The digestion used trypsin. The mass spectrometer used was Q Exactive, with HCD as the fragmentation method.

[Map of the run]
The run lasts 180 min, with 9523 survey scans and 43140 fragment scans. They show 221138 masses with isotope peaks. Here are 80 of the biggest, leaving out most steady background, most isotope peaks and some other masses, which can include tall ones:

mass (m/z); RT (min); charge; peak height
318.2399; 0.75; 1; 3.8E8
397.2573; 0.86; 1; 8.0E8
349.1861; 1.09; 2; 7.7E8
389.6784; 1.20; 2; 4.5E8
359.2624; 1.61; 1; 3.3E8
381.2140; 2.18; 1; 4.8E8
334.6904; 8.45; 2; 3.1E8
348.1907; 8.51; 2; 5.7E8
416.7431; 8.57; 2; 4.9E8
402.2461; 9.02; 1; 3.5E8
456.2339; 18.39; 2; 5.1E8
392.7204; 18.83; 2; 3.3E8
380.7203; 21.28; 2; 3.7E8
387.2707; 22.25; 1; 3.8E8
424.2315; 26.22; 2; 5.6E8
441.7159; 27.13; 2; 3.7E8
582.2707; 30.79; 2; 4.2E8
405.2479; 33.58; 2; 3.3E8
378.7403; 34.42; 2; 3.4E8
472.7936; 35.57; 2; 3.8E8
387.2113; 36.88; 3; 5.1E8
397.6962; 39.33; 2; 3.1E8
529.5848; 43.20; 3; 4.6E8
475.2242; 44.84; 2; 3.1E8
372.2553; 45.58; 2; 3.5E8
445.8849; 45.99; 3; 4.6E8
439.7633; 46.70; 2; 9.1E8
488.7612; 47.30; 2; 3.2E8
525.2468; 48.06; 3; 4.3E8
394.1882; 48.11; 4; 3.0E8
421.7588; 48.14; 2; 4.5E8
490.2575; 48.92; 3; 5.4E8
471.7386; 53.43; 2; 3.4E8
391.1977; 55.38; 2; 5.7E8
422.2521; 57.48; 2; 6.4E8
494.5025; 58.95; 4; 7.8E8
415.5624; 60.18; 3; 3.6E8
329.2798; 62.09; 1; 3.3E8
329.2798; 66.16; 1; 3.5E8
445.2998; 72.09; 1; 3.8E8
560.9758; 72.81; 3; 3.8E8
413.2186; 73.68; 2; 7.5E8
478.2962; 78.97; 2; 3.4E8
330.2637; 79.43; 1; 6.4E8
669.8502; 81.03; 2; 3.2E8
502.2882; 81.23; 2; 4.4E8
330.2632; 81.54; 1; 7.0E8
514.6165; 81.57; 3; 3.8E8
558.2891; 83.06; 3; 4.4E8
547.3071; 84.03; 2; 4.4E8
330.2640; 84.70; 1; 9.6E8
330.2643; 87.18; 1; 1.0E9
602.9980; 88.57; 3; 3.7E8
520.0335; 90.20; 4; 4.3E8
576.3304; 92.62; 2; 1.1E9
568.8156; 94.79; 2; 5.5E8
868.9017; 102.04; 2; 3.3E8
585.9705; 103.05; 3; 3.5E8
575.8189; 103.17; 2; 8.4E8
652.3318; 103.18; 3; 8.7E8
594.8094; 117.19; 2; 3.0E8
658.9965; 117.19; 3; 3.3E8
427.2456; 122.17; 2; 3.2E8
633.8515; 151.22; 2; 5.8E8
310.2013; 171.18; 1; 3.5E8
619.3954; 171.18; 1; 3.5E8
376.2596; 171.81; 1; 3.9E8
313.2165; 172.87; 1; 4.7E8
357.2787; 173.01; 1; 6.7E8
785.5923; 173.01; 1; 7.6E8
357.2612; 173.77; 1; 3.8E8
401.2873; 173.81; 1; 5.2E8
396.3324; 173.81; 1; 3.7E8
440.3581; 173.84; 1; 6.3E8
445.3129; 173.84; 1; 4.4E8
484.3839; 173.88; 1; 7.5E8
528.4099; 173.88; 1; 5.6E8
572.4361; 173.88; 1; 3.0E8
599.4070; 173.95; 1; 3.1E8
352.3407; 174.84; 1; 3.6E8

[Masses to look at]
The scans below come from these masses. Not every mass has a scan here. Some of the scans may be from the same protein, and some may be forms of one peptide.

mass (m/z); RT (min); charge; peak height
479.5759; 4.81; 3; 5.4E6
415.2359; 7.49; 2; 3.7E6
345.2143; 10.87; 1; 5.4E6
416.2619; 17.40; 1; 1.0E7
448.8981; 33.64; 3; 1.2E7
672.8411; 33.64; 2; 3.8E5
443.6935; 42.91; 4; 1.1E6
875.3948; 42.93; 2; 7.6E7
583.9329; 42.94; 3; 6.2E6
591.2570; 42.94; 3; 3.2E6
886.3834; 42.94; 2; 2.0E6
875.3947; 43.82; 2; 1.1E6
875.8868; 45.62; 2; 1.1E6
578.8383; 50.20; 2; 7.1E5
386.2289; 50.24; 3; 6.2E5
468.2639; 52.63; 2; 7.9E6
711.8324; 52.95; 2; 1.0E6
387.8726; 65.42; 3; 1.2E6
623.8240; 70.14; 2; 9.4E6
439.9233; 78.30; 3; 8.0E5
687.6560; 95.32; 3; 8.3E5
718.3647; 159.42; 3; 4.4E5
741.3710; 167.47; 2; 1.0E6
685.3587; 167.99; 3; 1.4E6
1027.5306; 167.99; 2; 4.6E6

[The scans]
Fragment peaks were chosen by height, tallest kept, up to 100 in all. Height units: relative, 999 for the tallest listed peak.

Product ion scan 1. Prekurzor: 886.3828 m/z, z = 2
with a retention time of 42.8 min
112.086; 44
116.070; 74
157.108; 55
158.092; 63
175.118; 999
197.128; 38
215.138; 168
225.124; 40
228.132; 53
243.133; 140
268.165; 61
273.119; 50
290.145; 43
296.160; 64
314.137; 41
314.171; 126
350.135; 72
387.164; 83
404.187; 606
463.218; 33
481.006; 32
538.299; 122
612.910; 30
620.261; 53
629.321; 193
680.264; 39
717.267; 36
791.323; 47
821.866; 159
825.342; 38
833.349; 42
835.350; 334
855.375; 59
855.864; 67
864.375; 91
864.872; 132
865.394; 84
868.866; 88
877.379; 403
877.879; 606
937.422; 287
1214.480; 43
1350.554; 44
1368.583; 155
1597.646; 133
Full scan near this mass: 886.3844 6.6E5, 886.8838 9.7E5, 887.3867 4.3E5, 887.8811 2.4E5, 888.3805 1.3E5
Possible peptides:
  ELAVQSATDTNTDNDR plus a sodium ion in place of a proton (+21.982 Da), site not determined [90%]
Annotated peaks:
mz,ion
112.086,R-NH3 immonium
157.108,y1-H2O
158.092,y1-NH3
175.118,y1
215.138,a2
225.124,b2-H2O
228.132,VQ internal
243.133,b2
273.119,y2-NH3
290.145,y2
296.160,b3-H2O
314.171,b3
387.164,y3-NH3
404.187,y3
620.261,y5
680.264,y12 2+
821.866,y15 2+
835.350,y7
877.379,parent-H2O 2+
877.879,parent-NH3 2+
937.422,b9
1368.583,b13
1597.646,b15

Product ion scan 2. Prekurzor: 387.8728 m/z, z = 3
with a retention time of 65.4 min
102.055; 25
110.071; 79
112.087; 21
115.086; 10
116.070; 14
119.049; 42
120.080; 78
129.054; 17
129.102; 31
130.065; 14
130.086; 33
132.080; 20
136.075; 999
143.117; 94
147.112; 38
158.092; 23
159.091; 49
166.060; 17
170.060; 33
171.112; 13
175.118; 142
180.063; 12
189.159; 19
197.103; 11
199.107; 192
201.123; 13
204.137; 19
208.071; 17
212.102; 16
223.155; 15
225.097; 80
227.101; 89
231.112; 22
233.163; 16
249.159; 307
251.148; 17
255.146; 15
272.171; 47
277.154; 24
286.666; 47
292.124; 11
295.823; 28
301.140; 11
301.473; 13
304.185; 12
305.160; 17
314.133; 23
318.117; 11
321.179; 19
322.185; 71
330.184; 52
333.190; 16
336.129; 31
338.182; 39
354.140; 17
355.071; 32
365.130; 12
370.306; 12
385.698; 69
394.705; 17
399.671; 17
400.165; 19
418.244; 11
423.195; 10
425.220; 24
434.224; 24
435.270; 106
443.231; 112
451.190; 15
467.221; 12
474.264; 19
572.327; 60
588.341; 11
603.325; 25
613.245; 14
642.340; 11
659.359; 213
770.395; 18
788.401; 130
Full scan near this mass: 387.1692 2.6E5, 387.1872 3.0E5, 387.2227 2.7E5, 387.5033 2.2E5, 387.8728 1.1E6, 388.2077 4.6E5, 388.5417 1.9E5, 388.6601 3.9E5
Possible peptides:
  YLPESHLFR [99%]
Annotated peaks:
mz,ion
102.055,E immonium
110.071,H immonium
112.087,R-NH3 immonium
120.080,F immonium
136.075,Y immonium
158.092,y1-NH3
175.118,y1
197.103,SH-CO internal
199.107,PE-CO internal
223.155,HL-CO internal
225.097,SH internal
227.101,PE internal
249.159,a2
251.148,HL internal
277.154,b2
286.666,y4 2+
295.823,y7 3+
305.160,y2-NH3
314.133,PES internal
321.179,y5-H2O 2+
322.185,y2
330.184,y5 2+
336.129,ESH-H2O internal
338.182,SHL internal
354.140,ESH internal
385.698,y6-H2O 2+
394.705,y6 2+
418.244,y3-NH3
434.224,y7-H2O 2+
435.270,y3
443.231,y7 2+
451.190,PESH internal
467.221,ESHL internal
572.327,y4
659.359,y5
770.395,y6-H2O
788.401,y6

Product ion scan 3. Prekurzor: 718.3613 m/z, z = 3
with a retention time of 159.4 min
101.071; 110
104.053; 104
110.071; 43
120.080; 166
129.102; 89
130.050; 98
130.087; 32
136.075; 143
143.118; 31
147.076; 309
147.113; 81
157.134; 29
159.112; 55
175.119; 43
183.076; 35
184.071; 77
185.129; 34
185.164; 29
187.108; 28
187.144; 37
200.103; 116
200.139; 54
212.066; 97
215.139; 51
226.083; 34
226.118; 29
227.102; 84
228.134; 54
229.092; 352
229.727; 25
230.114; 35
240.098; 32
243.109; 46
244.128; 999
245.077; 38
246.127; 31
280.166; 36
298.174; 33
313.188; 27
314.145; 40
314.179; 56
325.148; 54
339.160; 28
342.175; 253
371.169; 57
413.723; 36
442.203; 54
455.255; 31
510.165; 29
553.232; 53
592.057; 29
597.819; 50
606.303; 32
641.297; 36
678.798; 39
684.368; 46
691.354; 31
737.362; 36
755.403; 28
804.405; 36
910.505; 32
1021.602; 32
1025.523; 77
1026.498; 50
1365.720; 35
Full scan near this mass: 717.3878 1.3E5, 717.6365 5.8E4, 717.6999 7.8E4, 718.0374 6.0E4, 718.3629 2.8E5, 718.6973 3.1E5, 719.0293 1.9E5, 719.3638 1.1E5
Possible peptides:
  NNILTQAAQAMLAQANQQPQ [90%]
Annotated peaks:
mz,ion
101.071,Q immonium
104.053,M immonium
130.050,y1-NH3
147.076,y1
157.134,LA-CO internal
185.129,LA internal
187.144,LT-CO internal
200.103,QA internal
200.139,NI-CO internal
212.066,b2-NH3
215.139,LT internal
226.118,y2-H2O
227.102,y2-NH3
228.134,NI internal
229.092,b2
230.114,TQ internal
243.109,NQ internal
244.128,y2
313.188,LAQ internal
314.145,QAN internal
314.179,a3
325.148,b3-NH3
342.175,b3
371.169,NQQ internal
442.203,QANQ internal
455.255,b4
684.368,b6
755.403,b7
1025.523,b10

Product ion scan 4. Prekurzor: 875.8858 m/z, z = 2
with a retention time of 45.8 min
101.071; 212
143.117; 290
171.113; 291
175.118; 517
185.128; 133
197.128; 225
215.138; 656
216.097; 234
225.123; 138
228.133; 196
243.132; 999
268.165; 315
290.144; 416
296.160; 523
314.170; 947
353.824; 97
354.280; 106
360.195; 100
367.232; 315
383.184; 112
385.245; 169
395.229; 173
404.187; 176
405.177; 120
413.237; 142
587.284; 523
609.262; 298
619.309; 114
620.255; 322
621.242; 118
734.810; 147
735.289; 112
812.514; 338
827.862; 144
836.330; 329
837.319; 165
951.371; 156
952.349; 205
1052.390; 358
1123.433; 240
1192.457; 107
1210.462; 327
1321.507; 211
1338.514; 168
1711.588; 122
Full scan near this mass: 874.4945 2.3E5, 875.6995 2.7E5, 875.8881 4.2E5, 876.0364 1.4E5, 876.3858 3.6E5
Compared with scan 1, the neutral mass is about 20.99 Da lighter. Shared peaks include that scan's b2, b3, y1 and y2.
Possible peptides:
  ELAVQSATDTNTDN(+0.98)DR [85%]
  ELAVQSATDTN(+0.98)TDNDR [15%]
The peaks do not settle the modification site.
Annotated peaks under the best match:
mz,ion
101.071,Q immonium
143.117,AV-CO internal
171.113,AV internal
175.118,y1
185.128,LA internal
215.138,a2
216.097,QS internal
225.123,b2-H2O
228.133,VQ internal
243.132,b2
290.144,y2
296.160,b3-H2O
314.170,b3
385.245,a4
395.229,b4-H2O
405.177,y3
413.237,b4
621.242,y5
735.289,y6
836.330,y7
951.371,y8
1052.390,y9
1123.433,y10
1192.457,y11-H2O
1210.462,y11
1321.507,y12-NH3
1338.514,y12

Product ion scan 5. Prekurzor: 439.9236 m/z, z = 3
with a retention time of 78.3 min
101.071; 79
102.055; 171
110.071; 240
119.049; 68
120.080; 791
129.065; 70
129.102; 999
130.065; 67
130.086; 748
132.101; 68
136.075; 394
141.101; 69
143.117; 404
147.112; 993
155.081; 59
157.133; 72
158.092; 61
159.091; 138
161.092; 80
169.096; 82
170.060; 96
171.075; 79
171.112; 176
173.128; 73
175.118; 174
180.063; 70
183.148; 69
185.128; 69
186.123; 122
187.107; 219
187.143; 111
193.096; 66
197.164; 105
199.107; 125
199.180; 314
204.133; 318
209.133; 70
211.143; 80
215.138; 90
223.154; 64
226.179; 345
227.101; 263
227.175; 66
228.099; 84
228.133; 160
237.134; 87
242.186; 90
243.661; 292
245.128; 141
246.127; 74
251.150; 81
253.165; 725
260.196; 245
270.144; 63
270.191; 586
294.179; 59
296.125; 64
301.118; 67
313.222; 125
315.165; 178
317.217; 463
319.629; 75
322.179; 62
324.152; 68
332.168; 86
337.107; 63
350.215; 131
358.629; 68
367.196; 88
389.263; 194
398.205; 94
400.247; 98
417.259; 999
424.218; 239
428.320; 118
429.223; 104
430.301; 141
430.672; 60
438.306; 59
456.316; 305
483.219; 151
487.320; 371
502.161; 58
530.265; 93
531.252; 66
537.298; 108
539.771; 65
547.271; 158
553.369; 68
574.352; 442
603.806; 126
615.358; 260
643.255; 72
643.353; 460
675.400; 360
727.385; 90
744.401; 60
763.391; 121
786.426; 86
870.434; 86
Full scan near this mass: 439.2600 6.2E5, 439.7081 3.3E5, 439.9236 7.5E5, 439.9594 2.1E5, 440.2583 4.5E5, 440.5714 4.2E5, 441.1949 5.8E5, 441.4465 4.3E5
Possible peptides:
  IRFPETSGIGIK [99%]
Annotated peaks:
mz,ion
102.055,E immonium
120.080,F immonium
129.102,y1-H2O
130.086,y1-NH3
143.117,GI-CO internal
147.112,y1
171.112,GI internal
199.107,PE-CO internal
209.133,b3 2+
227.101,PE internal
228.133,GIG internal
242.186,y2-H2O
245.128,FP internal
253.165,b2-NH3
260.196,y2
270.191,b2
315.165,SGIG internal
317.217,y3
322.179,b5 2+
389.263,a3
417.259,b3
430.301,y4
487.320,y5
530.265,RFPE internal
574.352,y6
615.358,a5
643.353,b5
675.400,y7
744.401,b6
786.426,y8-H2O
870.434,b8-H2O

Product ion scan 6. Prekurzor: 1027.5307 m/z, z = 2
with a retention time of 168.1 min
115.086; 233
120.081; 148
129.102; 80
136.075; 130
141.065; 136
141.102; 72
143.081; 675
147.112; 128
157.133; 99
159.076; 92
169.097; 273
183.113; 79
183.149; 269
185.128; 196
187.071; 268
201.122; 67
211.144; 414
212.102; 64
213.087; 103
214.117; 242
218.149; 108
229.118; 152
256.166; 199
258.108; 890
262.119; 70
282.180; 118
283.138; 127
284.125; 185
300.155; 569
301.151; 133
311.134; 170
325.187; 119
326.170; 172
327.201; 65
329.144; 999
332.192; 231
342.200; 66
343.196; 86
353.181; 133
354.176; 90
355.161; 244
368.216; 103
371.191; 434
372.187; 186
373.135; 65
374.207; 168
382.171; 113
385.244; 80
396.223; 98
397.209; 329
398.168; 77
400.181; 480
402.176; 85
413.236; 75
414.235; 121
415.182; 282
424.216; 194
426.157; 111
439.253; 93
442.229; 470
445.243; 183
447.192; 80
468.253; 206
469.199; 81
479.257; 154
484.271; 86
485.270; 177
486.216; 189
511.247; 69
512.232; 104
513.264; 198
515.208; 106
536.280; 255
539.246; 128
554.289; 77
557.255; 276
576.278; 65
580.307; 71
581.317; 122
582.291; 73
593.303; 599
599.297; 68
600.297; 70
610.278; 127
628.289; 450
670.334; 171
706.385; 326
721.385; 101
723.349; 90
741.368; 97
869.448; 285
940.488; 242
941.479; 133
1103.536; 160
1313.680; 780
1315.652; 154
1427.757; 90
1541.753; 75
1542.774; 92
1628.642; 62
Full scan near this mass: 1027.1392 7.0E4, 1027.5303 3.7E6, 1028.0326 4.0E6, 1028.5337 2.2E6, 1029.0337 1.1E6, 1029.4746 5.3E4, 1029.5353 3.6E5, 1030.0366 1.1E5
Possible peptides:
  AAADALDLPLYAYLGGFNAK [99%]
Annotated peaks:
mz,ion
115.086,a2
120.081,F immonium
129.102,y1-H2O
136.075,Y immonium
143.081,b2
147.112,y1
201.122,y2-NH3
214.117,b3
218.149,y2
258.108,AAD internal
262.119,GGF internal
300.155,DAL internal
301.151,a4
311.134,b4-H2O
326.170,DLP internal
329.144,b4
332.192,y3
342.200,LDL internal
371.191,ADAL internal
372.187,a5
374.207,PLY internal
382.171,b5-H2O
398.168,YAY internal
400.181,b5
413.236,ALDL internal
415.182,DALD internal
439.253,LDLP internal
445.243,PLYA internal
479.257,y4
485.270,a6
513.264,b6
536.280,y5
576.278,y6-NH3
593.303,y6
600.297,a7
610.278,b7-H2O
628.289,b7
706.385,y7
721.385,PLYAYL internal
741.368,b8
869.448,y8
940.488,y9
1103.536,y10
1313.680,y12

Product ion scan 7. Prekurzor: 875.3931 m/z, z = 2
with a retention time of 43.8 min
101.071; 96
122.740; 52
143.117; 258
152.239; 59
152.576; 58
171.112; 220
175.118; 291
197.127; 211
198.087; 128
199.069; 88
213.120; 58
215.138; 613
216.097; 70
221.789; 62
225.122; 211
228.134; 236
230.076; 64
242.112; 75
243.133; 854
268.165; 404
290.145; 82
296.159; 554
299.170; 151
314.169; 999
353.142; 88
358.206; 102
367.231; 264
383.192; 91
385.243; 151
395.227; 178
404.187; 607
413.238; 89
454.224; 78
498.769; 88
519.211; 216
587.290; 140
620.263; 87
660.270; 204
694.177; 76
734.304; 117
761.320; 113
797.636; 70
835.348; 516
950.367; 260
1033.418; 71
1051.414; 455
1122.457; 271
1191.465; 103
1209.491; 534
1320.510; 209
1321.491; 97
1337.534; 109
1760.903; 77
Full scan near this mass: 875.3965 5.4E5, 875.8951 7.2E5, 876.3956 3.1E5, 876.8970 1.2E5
Compared with scan 4, the neutral mass is about 0.99 Da lighter. Recurring here: scan 4's b2, b3, b4, y1 and y2. Moved by the same mass: that scan's y3 to 404.187, y5 to 620.263, y6 to 734.304, y7 to 835.348, y8 to 950.367.
Possible peptides:
  ELAVQSATDTNTDNDR [99%]
Annotated peaks:
mz,ion
101.071,Q immonium
143.117,AV-CO internal
171.112,AV internal
175.118,y1
198.087,QS-H2O internal
215.138,a2
216.097,QS internal
225.122,b2-H2O
228.134,VQ internal
230.076,DN internal
243.133,b2
290.145,y2
296.159,b3-H2O
299.170,AVQ internal
314.169,b3
385.243,a4
395.227,b4-H2O
404.187,y3
413.238,b4
519.211,y4
620.263,y5
660.270,y12-H2O 2+
734.304,y6
835.348,y7
950.367,y8
1033.418,y9-H2O
1051.414,y9
1122.457,y10
1191.465,y11-H2O
1209.491,y11
1320.510,y12-NH3
1337.534,y12

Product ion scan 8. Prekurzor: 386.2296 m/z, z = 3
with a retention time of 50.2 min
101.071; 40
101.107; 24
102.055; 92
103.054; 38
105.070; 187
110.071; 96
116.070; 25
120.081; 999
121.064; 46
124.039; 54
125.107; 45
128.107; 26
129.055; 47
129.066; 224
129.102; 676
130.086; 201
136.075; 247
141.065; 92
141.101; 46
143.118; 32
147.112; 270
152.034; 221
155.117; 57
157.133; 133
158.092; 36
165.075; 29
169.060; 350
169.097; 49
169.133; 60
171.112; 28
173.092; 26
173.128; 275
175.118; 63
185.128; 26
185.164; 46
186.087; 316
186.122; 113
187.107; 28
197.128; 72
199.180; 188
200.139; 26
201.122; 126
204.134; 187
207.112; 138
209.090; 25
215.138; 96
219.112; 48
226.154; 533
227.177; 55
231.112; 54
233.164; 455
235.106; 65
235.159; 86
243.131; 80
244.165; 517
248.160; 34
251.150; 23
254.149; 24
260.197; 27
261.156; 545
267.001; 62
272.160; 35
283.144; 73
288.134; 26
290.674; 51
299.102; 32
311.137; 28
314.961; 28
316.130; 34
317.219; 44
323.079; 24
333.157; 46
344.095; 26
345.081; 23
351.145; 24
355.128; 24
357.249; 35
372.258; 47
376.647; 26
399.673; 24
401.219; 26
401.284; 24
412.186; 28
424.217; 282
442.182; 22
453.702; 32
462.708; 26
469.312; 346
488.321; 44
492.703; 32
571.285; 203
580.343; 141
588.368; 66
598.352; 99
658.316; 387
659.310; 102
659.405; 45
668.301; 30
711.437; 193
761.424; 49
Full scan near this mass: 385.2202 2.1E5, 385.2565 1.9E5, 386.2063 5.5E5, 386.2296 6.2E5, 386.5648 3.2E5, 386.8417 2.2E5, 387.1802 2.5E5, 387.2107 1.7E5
Possible peptides:
  GQFLIEPKPK [99%]
Annotated peaks:
mz,ion
101.071,Q immonium
101.107,K immonium
102.055,E immonium
120.081,F immonium
129.102,y1-H2O
130.086,y1-NH3
147.112,y1
158.092,a2
169.060,b2-NH3
186.087,b2
226.154,y2-H2O
235.159,y4 2+
244.165,y2
290.674,y5-H2O 2+
316.130,b3-NH3
333.157,b3
372.258,y3
469.312,y4
580.343,y5-H2O
598.352,y5
711.437,y6

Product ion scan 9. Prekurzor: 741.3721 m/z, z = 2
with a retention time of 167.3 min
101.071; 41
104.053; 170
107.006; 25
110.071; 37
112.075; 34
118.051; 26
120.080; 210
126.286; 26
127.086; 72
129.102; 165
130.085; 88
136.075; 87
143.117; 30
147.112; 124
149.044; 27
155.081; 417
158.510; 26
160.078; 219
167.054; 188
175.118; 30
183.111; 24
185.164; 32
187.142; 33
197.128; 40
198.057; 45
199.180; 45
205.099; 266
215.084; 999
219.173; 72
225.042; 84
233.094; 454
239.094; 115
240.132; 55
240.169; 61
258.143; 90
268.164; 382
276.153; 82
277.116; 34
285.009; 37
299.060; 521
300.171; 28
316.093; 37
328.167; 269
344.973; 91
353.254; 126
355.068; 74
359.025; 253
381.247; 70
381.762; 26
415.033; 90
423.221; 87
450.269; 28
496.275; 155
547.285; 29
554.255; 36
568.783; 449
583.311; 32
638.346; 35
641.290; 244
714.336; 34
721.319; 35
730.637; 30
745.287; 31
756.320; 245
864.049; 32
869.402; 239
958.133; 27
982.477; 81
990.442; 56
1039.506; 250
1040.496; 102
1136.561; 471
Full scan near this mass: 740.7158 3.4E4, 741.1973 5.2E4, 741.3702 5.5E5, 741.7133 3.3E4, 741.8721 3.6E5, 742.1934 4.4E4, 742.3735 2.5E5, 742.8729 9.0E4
Possible peptides:
  MTIPGLIDSMFEK [99%]
Annotated peaks:
mz,ion
104.053,M immonium
120.080,F immonium
127.086,PG-CO internal
129.102,y1-H2O
130.085,y1-NH3
147.112,y1
155.081,PG internal
205.099,a2
215.084,b2-H2O
233.094,b2
258.143,y2-H2O
268.164,IPG internal
276.153,y2
277.116,FE internal
328.167,b3-H2O
381.247,IPGL internal
423.221,y3
496.275,PGLID internal
568.783,y10 2+
641.290,y5
756.320,y6
869.402,y7
982.477,y8
1039.506,y9
1136.561,y10

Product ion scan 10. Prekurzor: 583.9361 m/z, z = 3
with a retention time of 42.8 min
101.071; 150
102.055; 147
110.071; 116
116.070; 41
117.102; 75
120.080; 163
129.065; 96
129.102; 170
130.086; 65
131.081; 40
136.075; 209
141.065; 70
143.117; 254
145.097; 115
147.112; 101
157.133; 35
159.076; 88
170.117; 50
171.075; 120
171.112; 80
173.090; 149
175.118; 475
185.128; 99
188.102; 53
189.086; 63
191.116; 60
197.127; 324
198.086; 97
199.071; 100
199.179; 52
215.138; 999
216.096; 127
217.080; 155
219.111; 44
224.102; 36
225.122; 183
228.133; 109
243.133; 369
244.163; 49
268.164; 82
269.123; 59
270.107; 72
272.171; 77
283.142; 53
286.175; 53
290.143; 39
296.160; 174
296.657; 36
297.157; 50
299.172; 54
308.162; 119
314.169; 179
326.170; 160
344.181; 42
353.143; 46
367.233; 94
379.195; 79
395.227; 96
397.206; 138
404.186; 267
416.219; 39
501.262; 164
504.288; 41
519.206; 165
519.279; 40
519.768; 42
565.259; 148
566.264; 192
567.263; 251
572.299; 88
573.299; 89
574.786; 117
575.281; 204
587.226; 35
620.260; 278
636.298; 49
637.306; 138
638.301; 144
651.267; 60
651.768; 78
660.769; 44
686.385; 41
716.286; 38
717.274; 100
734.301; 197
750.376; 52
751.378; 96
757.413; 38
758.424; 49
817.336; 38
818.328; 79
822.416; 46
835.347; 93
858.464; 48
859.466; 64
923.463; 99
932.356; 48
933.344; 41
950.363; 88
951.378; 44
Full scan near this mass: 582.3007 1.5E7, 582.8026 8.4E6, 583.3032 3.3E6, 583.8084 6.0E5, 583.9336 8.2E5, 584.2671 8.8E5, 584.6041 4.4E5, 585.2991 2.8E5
The same neutral mass as scan 7, at another charge. Shared peaks include scan 7's y1, y2, y3, y4, y5, y6, y7 and y8.
Possible peptides:
  ELAVQSATDTNTDNDR [99%]
Annotated peaks:
mz,ion
101.071,Q immonium
102.055,a1
175.118,y1
215.138,a2
225.122,b2-H2O
243.133,b2
286.175,a3
290.143,y2
296.160,b3-H2O
299.172,AVQ internal
314.169,b3
395.227,b4-H2O
404.186,y3
519.206,y4
620.260,y5
660.769,y12-NH3 2+
716.286,y6-H2O
717.274,y6-NH3
734.301,y6
817.336,y7-H2O
818.328,y7-NH3
835.347,y7
932.356,y8-H2O
933.344,y8-NH3
950.363,y8

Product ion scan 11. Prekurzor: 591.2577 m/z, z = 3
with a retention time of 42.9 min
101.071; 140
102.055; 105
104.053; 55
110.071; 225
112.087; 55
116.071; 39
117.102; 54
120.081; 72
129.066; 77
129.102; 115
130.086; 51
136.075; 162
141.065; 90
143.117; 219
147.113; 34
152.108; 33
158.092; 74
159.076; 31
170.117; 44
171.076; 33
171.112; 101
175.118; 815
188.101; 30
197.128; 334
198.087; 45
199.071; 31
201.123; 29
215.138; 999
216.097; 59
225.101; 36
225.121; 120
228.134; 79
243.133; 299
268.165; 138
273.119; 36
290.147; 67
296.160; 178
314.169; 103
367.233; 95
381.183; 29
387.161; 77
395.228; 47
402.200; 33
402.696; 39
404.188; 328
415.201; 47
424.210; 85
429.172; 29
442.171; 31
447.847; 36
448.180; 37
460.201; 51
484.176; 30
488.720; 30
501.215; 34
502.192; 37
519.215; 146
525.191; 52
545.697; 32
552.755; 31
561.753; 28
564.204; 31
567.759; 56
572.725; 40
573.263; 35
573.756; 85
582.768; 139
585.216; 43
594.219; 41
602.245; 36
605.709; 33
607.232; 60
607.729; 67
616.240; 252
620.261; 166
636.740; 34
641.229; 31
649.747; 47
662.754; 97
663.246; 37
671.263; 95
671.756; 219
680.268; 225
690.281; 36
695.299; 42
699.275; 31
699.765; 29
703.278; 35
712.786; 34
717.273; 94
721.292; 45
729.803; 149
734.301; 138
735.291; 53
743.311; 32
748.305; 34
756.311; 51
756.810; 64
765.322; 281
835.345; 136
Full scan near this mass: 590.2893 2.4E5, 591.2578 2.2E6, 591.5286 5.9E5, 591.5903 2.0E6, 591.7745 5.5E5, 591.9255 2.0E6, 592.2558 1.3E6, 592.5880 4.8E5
The same neutral mass as scan 1, at another charge and at about the same time. The peaks in common include that scan's b2, b3, y1, y2, y3, y5, y7 and y12 2+.
Possible peptides:
  ELAVQSATDTNTDNDR and a sodium ion in place of a proton (+21.982 Da), position not fixed by the fragments [90%]
Annotated peaks:
mz,ion
101.071,Q immonium
102.055,a1
112.087,R-NH3 immonium
141.065,SA-H2O internal
143.117,AV-CO internal
158.092,y1-NH3
159.076,SA internal
171.112,AV internal
175.118,y1
188.101,QS-CO internal
198.087,QS-H2O internal
215.138,a2
216.097,QS internal
225.121,b2-H2O
228.134,VQ internal
243.133,b2
273.119,y2-NH3
290.147,y2
296.160,b3-H2O
314.169,b3
387.161,y3-NH3
395.228,b4-H2O
404.188,y3
502.192,y4-NH3
519.215,y4
564.204,y10-NH3 2+
572.725,y10 2+
602.245,y5-H2O
607.232,y11-H2O 2+
607.729,y11-NH3 2+
616.240,y11 2+
620.261,y5
671.263,y12-H2O 2+
671.756,y12-NH3 2+
680.268,y12 2+
717.273,y6-NH3
721.292,y13-NH3 2+
729.803,y13 2+
734.301,y6
756.311,y14-H2O 2+
756.810,y14-NH3 2+
765.322,y14 2+
835.345,y7

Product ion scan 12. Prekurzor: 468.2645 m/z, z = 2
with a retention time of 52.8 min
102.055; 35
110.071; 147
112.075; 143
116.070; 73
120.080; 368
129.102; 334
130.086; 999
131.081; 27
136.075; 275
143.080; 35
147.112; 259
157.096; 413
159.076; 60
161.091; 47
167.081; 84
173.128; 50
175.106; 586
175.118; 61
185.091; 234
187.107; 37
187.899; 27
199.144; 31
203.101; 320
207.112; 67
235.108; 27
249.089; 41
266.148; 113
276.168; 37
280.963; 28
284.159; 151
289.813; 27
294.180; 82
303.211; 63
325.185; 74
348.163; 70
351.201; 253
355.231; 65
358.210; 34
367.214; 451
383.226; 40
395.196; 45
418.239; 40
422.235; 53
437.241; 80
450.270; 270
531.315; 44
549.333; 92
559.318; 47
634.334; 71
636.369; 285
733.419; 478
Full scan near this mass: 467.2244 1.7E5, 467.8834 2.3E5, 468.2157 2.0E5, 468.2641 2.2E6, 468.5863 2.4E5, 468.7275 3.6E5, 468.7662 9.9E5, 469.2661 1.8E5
Possible peptides:
  TTPSVVGFK [99%]
Annotated peaks:
mz,ion
120.080,F immonium
129.102,y1-H2O
130.086,y1-NH3
147.112,y1
157.096,VG internal
175.106,a2
185.091,b2-H2O
187.107,SV internal
199.144,VV internal
203.101,b2
266.148,PSV-H2O internal
276.168,y2-H2O
284.159,PSV internal
294.180,y2
351.201,y3
358.210,y7-H2O 2+
367.214,y7 2+
383.226,PSVV internal
450.270,y4
549.333,y5
636.369,y6
733.419,y7

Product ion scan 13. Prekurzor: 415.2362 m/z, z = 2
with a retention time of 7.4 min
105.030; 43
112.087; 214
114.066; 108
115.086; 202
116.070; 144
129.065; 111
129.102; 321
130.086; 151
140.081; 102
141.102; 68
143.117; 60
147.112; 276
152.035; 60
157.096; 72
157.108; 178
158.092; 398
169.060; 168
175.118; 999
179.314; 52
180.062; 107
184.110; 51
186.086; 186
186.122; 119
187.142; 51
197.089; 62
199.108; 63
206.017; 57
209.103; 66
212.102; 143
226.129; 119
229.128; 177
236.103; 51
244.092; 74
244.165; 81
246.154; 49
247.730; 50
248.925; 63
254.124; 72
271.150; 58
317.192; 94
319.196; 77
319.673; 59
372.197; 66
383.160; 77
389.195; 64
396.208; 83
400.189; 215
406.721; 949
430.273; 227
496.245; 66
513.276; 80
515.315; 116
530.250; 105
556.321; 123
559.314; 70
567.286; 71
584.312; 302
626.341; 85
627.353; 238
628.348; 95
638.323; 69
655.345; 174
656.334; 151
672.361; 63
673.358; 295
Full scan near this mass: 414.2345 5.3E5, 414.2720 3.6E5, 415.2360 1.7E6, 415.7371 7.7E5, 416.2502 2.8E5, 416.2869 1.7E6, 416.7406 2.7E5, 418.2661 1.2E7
Possible peptides:
  RNELAAR [99%]
Annotated peaks:
mz,ion
112.087,R-NH3 immonium
157.108,y1-H2O
158.092,y1-NH3
175.118,y1
229.128,y2-NH3
244.092,NE internal
246.154,y2
254.124,b2-NH3
271.150,b2
317.192,y3
372.197,a3
383.160,b3-NH3
400.189,b3
406.721,parent-NH3 2+
430.273,y4
496.245,b4-NH3
513.276,b4
556.321,a5
559.314,y5
567.286,b5-NH3
584.312,b5
627.353,a6
638.323,b6-NH3
655.345,b6
656.334,y6-NH3
673.358,y6

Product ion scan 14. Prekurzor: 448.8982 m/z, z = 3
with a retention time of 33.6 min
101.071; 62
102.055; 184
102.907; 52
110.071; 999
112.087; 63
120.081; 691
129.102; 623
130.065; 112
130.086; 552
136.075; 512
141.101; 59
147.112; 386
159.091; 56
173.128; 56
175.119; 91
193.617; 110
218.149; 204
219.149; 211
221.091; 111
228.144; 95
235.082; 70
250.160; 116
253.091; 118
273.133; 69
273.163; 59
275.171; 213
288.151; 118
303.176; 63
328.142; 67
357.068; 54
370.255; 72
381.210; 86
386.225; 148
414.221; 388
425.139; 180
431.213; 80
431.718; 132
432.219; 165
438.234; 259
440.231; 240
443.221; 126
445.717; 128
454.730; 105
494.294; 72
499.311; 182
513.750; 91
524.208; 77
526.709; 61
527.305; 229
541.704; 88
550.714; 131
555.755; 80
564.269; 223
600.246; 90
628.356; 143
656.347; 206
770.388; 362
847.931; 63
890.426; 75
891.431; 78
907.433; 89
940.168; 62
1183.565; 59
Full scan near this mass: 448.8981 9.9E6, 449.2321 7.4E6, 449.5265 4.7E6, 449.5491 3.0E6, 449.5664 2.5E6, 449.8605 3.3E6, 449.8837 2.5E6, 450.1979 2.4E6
Possible peptides:
  RAWIENHYGAK [99%]
Annotated peaks:
mz,ion
102.055,E immonium
110.071,H immonium
112.087,R-NH3 immonium
129.102,y1-H2O
130.086,y1-NH3
136.075,Y immonium
147.112,y1
159.091,W immonium
218.149,y2
221.091,YG internal
228.144,b2
275.171,y3
288.151,y5 2+
386.225,a3
414.221,b3
438.234,y4
443.221,parent-NH3 3+
445.717,b7-NH3 2+
499.311,a4
527.305,b4
555.755,b9-NH3 2+
564.269,b9 2+
628.356,a5
656.347,b5
770.388,b6
890.426,b7-NH3
891.431,b7-NH3 isotope

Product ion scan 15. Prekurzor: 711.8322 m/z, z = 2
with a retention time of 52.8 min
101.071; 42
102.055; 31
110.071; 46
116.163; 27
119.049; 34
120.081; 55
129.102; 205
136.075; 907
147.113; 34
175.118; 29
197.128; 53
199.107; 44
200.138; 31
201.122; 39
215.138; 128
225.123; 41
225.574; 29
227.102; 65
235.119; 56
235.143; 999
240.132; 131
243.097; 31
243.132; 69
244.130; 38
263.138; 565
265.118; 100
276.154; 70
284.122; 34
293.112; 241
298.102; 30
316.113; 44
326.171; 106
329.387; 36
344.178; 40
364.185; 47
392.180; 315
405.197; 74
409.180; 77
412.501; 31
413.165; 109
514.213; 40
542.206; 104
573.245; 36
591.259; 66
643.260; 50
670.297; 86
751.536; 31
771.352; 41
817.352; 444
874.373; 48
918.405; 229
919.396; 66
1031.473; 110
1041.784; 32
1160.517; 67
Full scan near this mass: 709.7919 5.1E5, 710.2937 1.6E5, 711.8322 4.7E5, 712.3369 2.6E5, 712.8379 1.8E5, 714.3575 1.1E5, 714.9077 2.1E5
Possible peptides:
  VYEITPEGEEKE [99%]
Annotated peaks:
mz,ion
102.055,E immonium
136.075,Y immonium
197.128,IT-H2O internal
199.107,TP internal
215.138,IT internal
225.123,EI-H2O internal
227.102,PE internal
235.143,a2
243.132,EI internal
263.138,b2
265.118,YE-CO internal
276.154,y2
284.122,PEG internal
293.112,YE internal
298.102,EGE-H2O internal
316.113,EGE internal
326.171,EIT-H2O internal
344.178,EIT internal
364.185,a3
392.180,b3
405.197,y3
409.180,y7 2+
413.165,PEGE internal
542.206,PEGEE internal
573.245,y5-H2O
591.259,y5
670.297,PEGEEK internal
817.352,y7
918.405,y8
1160.517,y10

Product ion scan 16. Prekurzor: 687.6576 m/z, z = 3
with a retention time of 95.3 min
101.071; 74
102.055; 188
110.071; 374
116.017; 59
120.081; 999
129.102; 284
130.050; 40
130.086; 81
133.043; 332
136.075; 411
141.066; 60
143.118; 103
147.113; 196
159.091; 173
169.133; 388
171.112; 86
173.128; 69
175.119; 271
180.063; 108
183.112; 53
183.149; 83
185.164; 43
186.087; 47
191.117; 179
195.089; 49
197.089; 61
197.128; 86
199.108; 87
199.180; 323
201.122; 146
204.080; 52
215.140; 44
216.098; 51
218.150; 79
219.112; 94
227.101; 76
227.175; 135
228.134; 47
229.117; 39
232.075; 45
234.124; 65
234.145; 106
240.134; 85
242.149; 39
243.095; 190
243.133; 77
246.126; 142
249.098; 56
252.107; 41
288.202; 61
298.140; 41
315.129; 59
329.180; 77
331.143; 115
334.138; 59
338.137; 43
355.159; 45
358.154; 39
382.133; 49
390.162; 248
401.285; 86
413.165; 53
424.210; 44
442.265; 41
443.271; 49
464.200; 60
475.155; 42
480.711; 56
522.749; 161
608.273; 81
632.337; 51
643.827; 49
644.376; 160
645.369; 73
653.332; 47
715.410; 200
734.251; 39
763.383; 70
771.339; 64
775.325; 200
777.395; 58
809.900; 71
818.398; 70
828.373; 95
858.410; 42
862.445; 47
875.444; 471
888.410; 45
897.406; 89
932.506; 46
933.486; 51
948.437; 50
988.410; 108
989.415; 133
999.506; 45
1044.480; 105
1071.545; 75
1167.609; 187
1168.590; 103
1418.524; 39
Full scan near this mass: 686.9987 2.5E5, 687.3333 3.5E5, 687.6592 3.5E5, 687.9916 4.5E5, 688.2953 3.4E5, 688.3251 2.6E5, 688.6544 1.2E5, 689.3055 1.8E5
Possible peptides:
  LIDEHGYC(+57.02)PVC(+57.02)ANELLR selected as M+2 [99%]
Annotated peaks:
mz,ion
102.055,E immonium
110.071,H immonium
133.043,C(cam) immonium
136.075,Y immonium
175.119,y1
199.180,a2
227.175,b2
288.202,y2
315.129,ANE internal
331.143,VC(+57.02)A internal
382.133,DEH internal
401.285,y3
475.155,C(+57.02)ANE internal
644.376,y5
715.410,y6
828.373,b7
858.410,y7-NH3
875.444,y7
988.410,b8
989.415,b8 isotope
1071.545,y9

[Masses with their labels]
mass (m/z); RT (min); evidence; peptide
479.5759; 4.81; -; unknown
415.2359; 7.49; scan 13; RNELAAR
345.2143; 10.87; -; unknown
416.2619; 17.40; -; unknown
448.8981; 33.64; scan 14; RAWIENHYGAK
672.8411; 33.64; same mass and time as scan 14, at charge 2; RAWIENHYGAK
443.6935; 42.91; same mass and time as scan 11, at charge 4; ELAVQSATDTNTDNDR with a sodium ion in place of a proton (+21.982 Da) (unlocalised)
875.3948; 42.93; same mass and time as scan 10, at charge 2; ELAVQSATDTNTDNDR
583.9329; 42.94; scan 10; ELAVQSATDTNTDNDR
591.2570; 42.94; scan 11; ELAVQSATDTNTDNDR plus a sodium ion in place of a proton (+21.982 Da), site not determined
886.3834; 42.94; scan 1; ELAVQSATDTNTDNDR with a sodium ion in place of a proton (+21.982 Da); the site is not settled
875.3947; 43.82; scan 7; ELAVQSATDTNTDNDR
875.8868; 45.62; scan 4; ELAVQSATDTNTDN(+0.98)DR (site uncertain)
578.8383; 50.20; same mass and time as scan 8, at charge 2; GQFLIEPKPK
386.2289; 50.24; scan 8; GQFLIEPKPK
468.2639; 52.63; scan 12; TTPSVVGFK
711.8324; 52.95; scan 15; VYEITPEGEEKE
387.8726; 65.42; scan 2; YLPESHLFR
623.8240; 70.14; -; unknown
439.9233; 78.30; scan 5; IRFPETSGIGIK
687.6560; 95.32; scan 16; LIDEHGYC(+57.02)PVC(+57.02)ANELLR selected as M+2
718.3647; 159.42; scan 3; NNILTQAAQAMLAQANQQPQ
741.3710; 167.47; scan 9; MTIPGLIDSMFEK
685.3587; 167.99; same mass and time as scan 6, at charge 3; AAADALDLPLYAYLGGFNAK
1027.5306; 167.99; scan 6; AAADALDLPLYAYLGGFNAK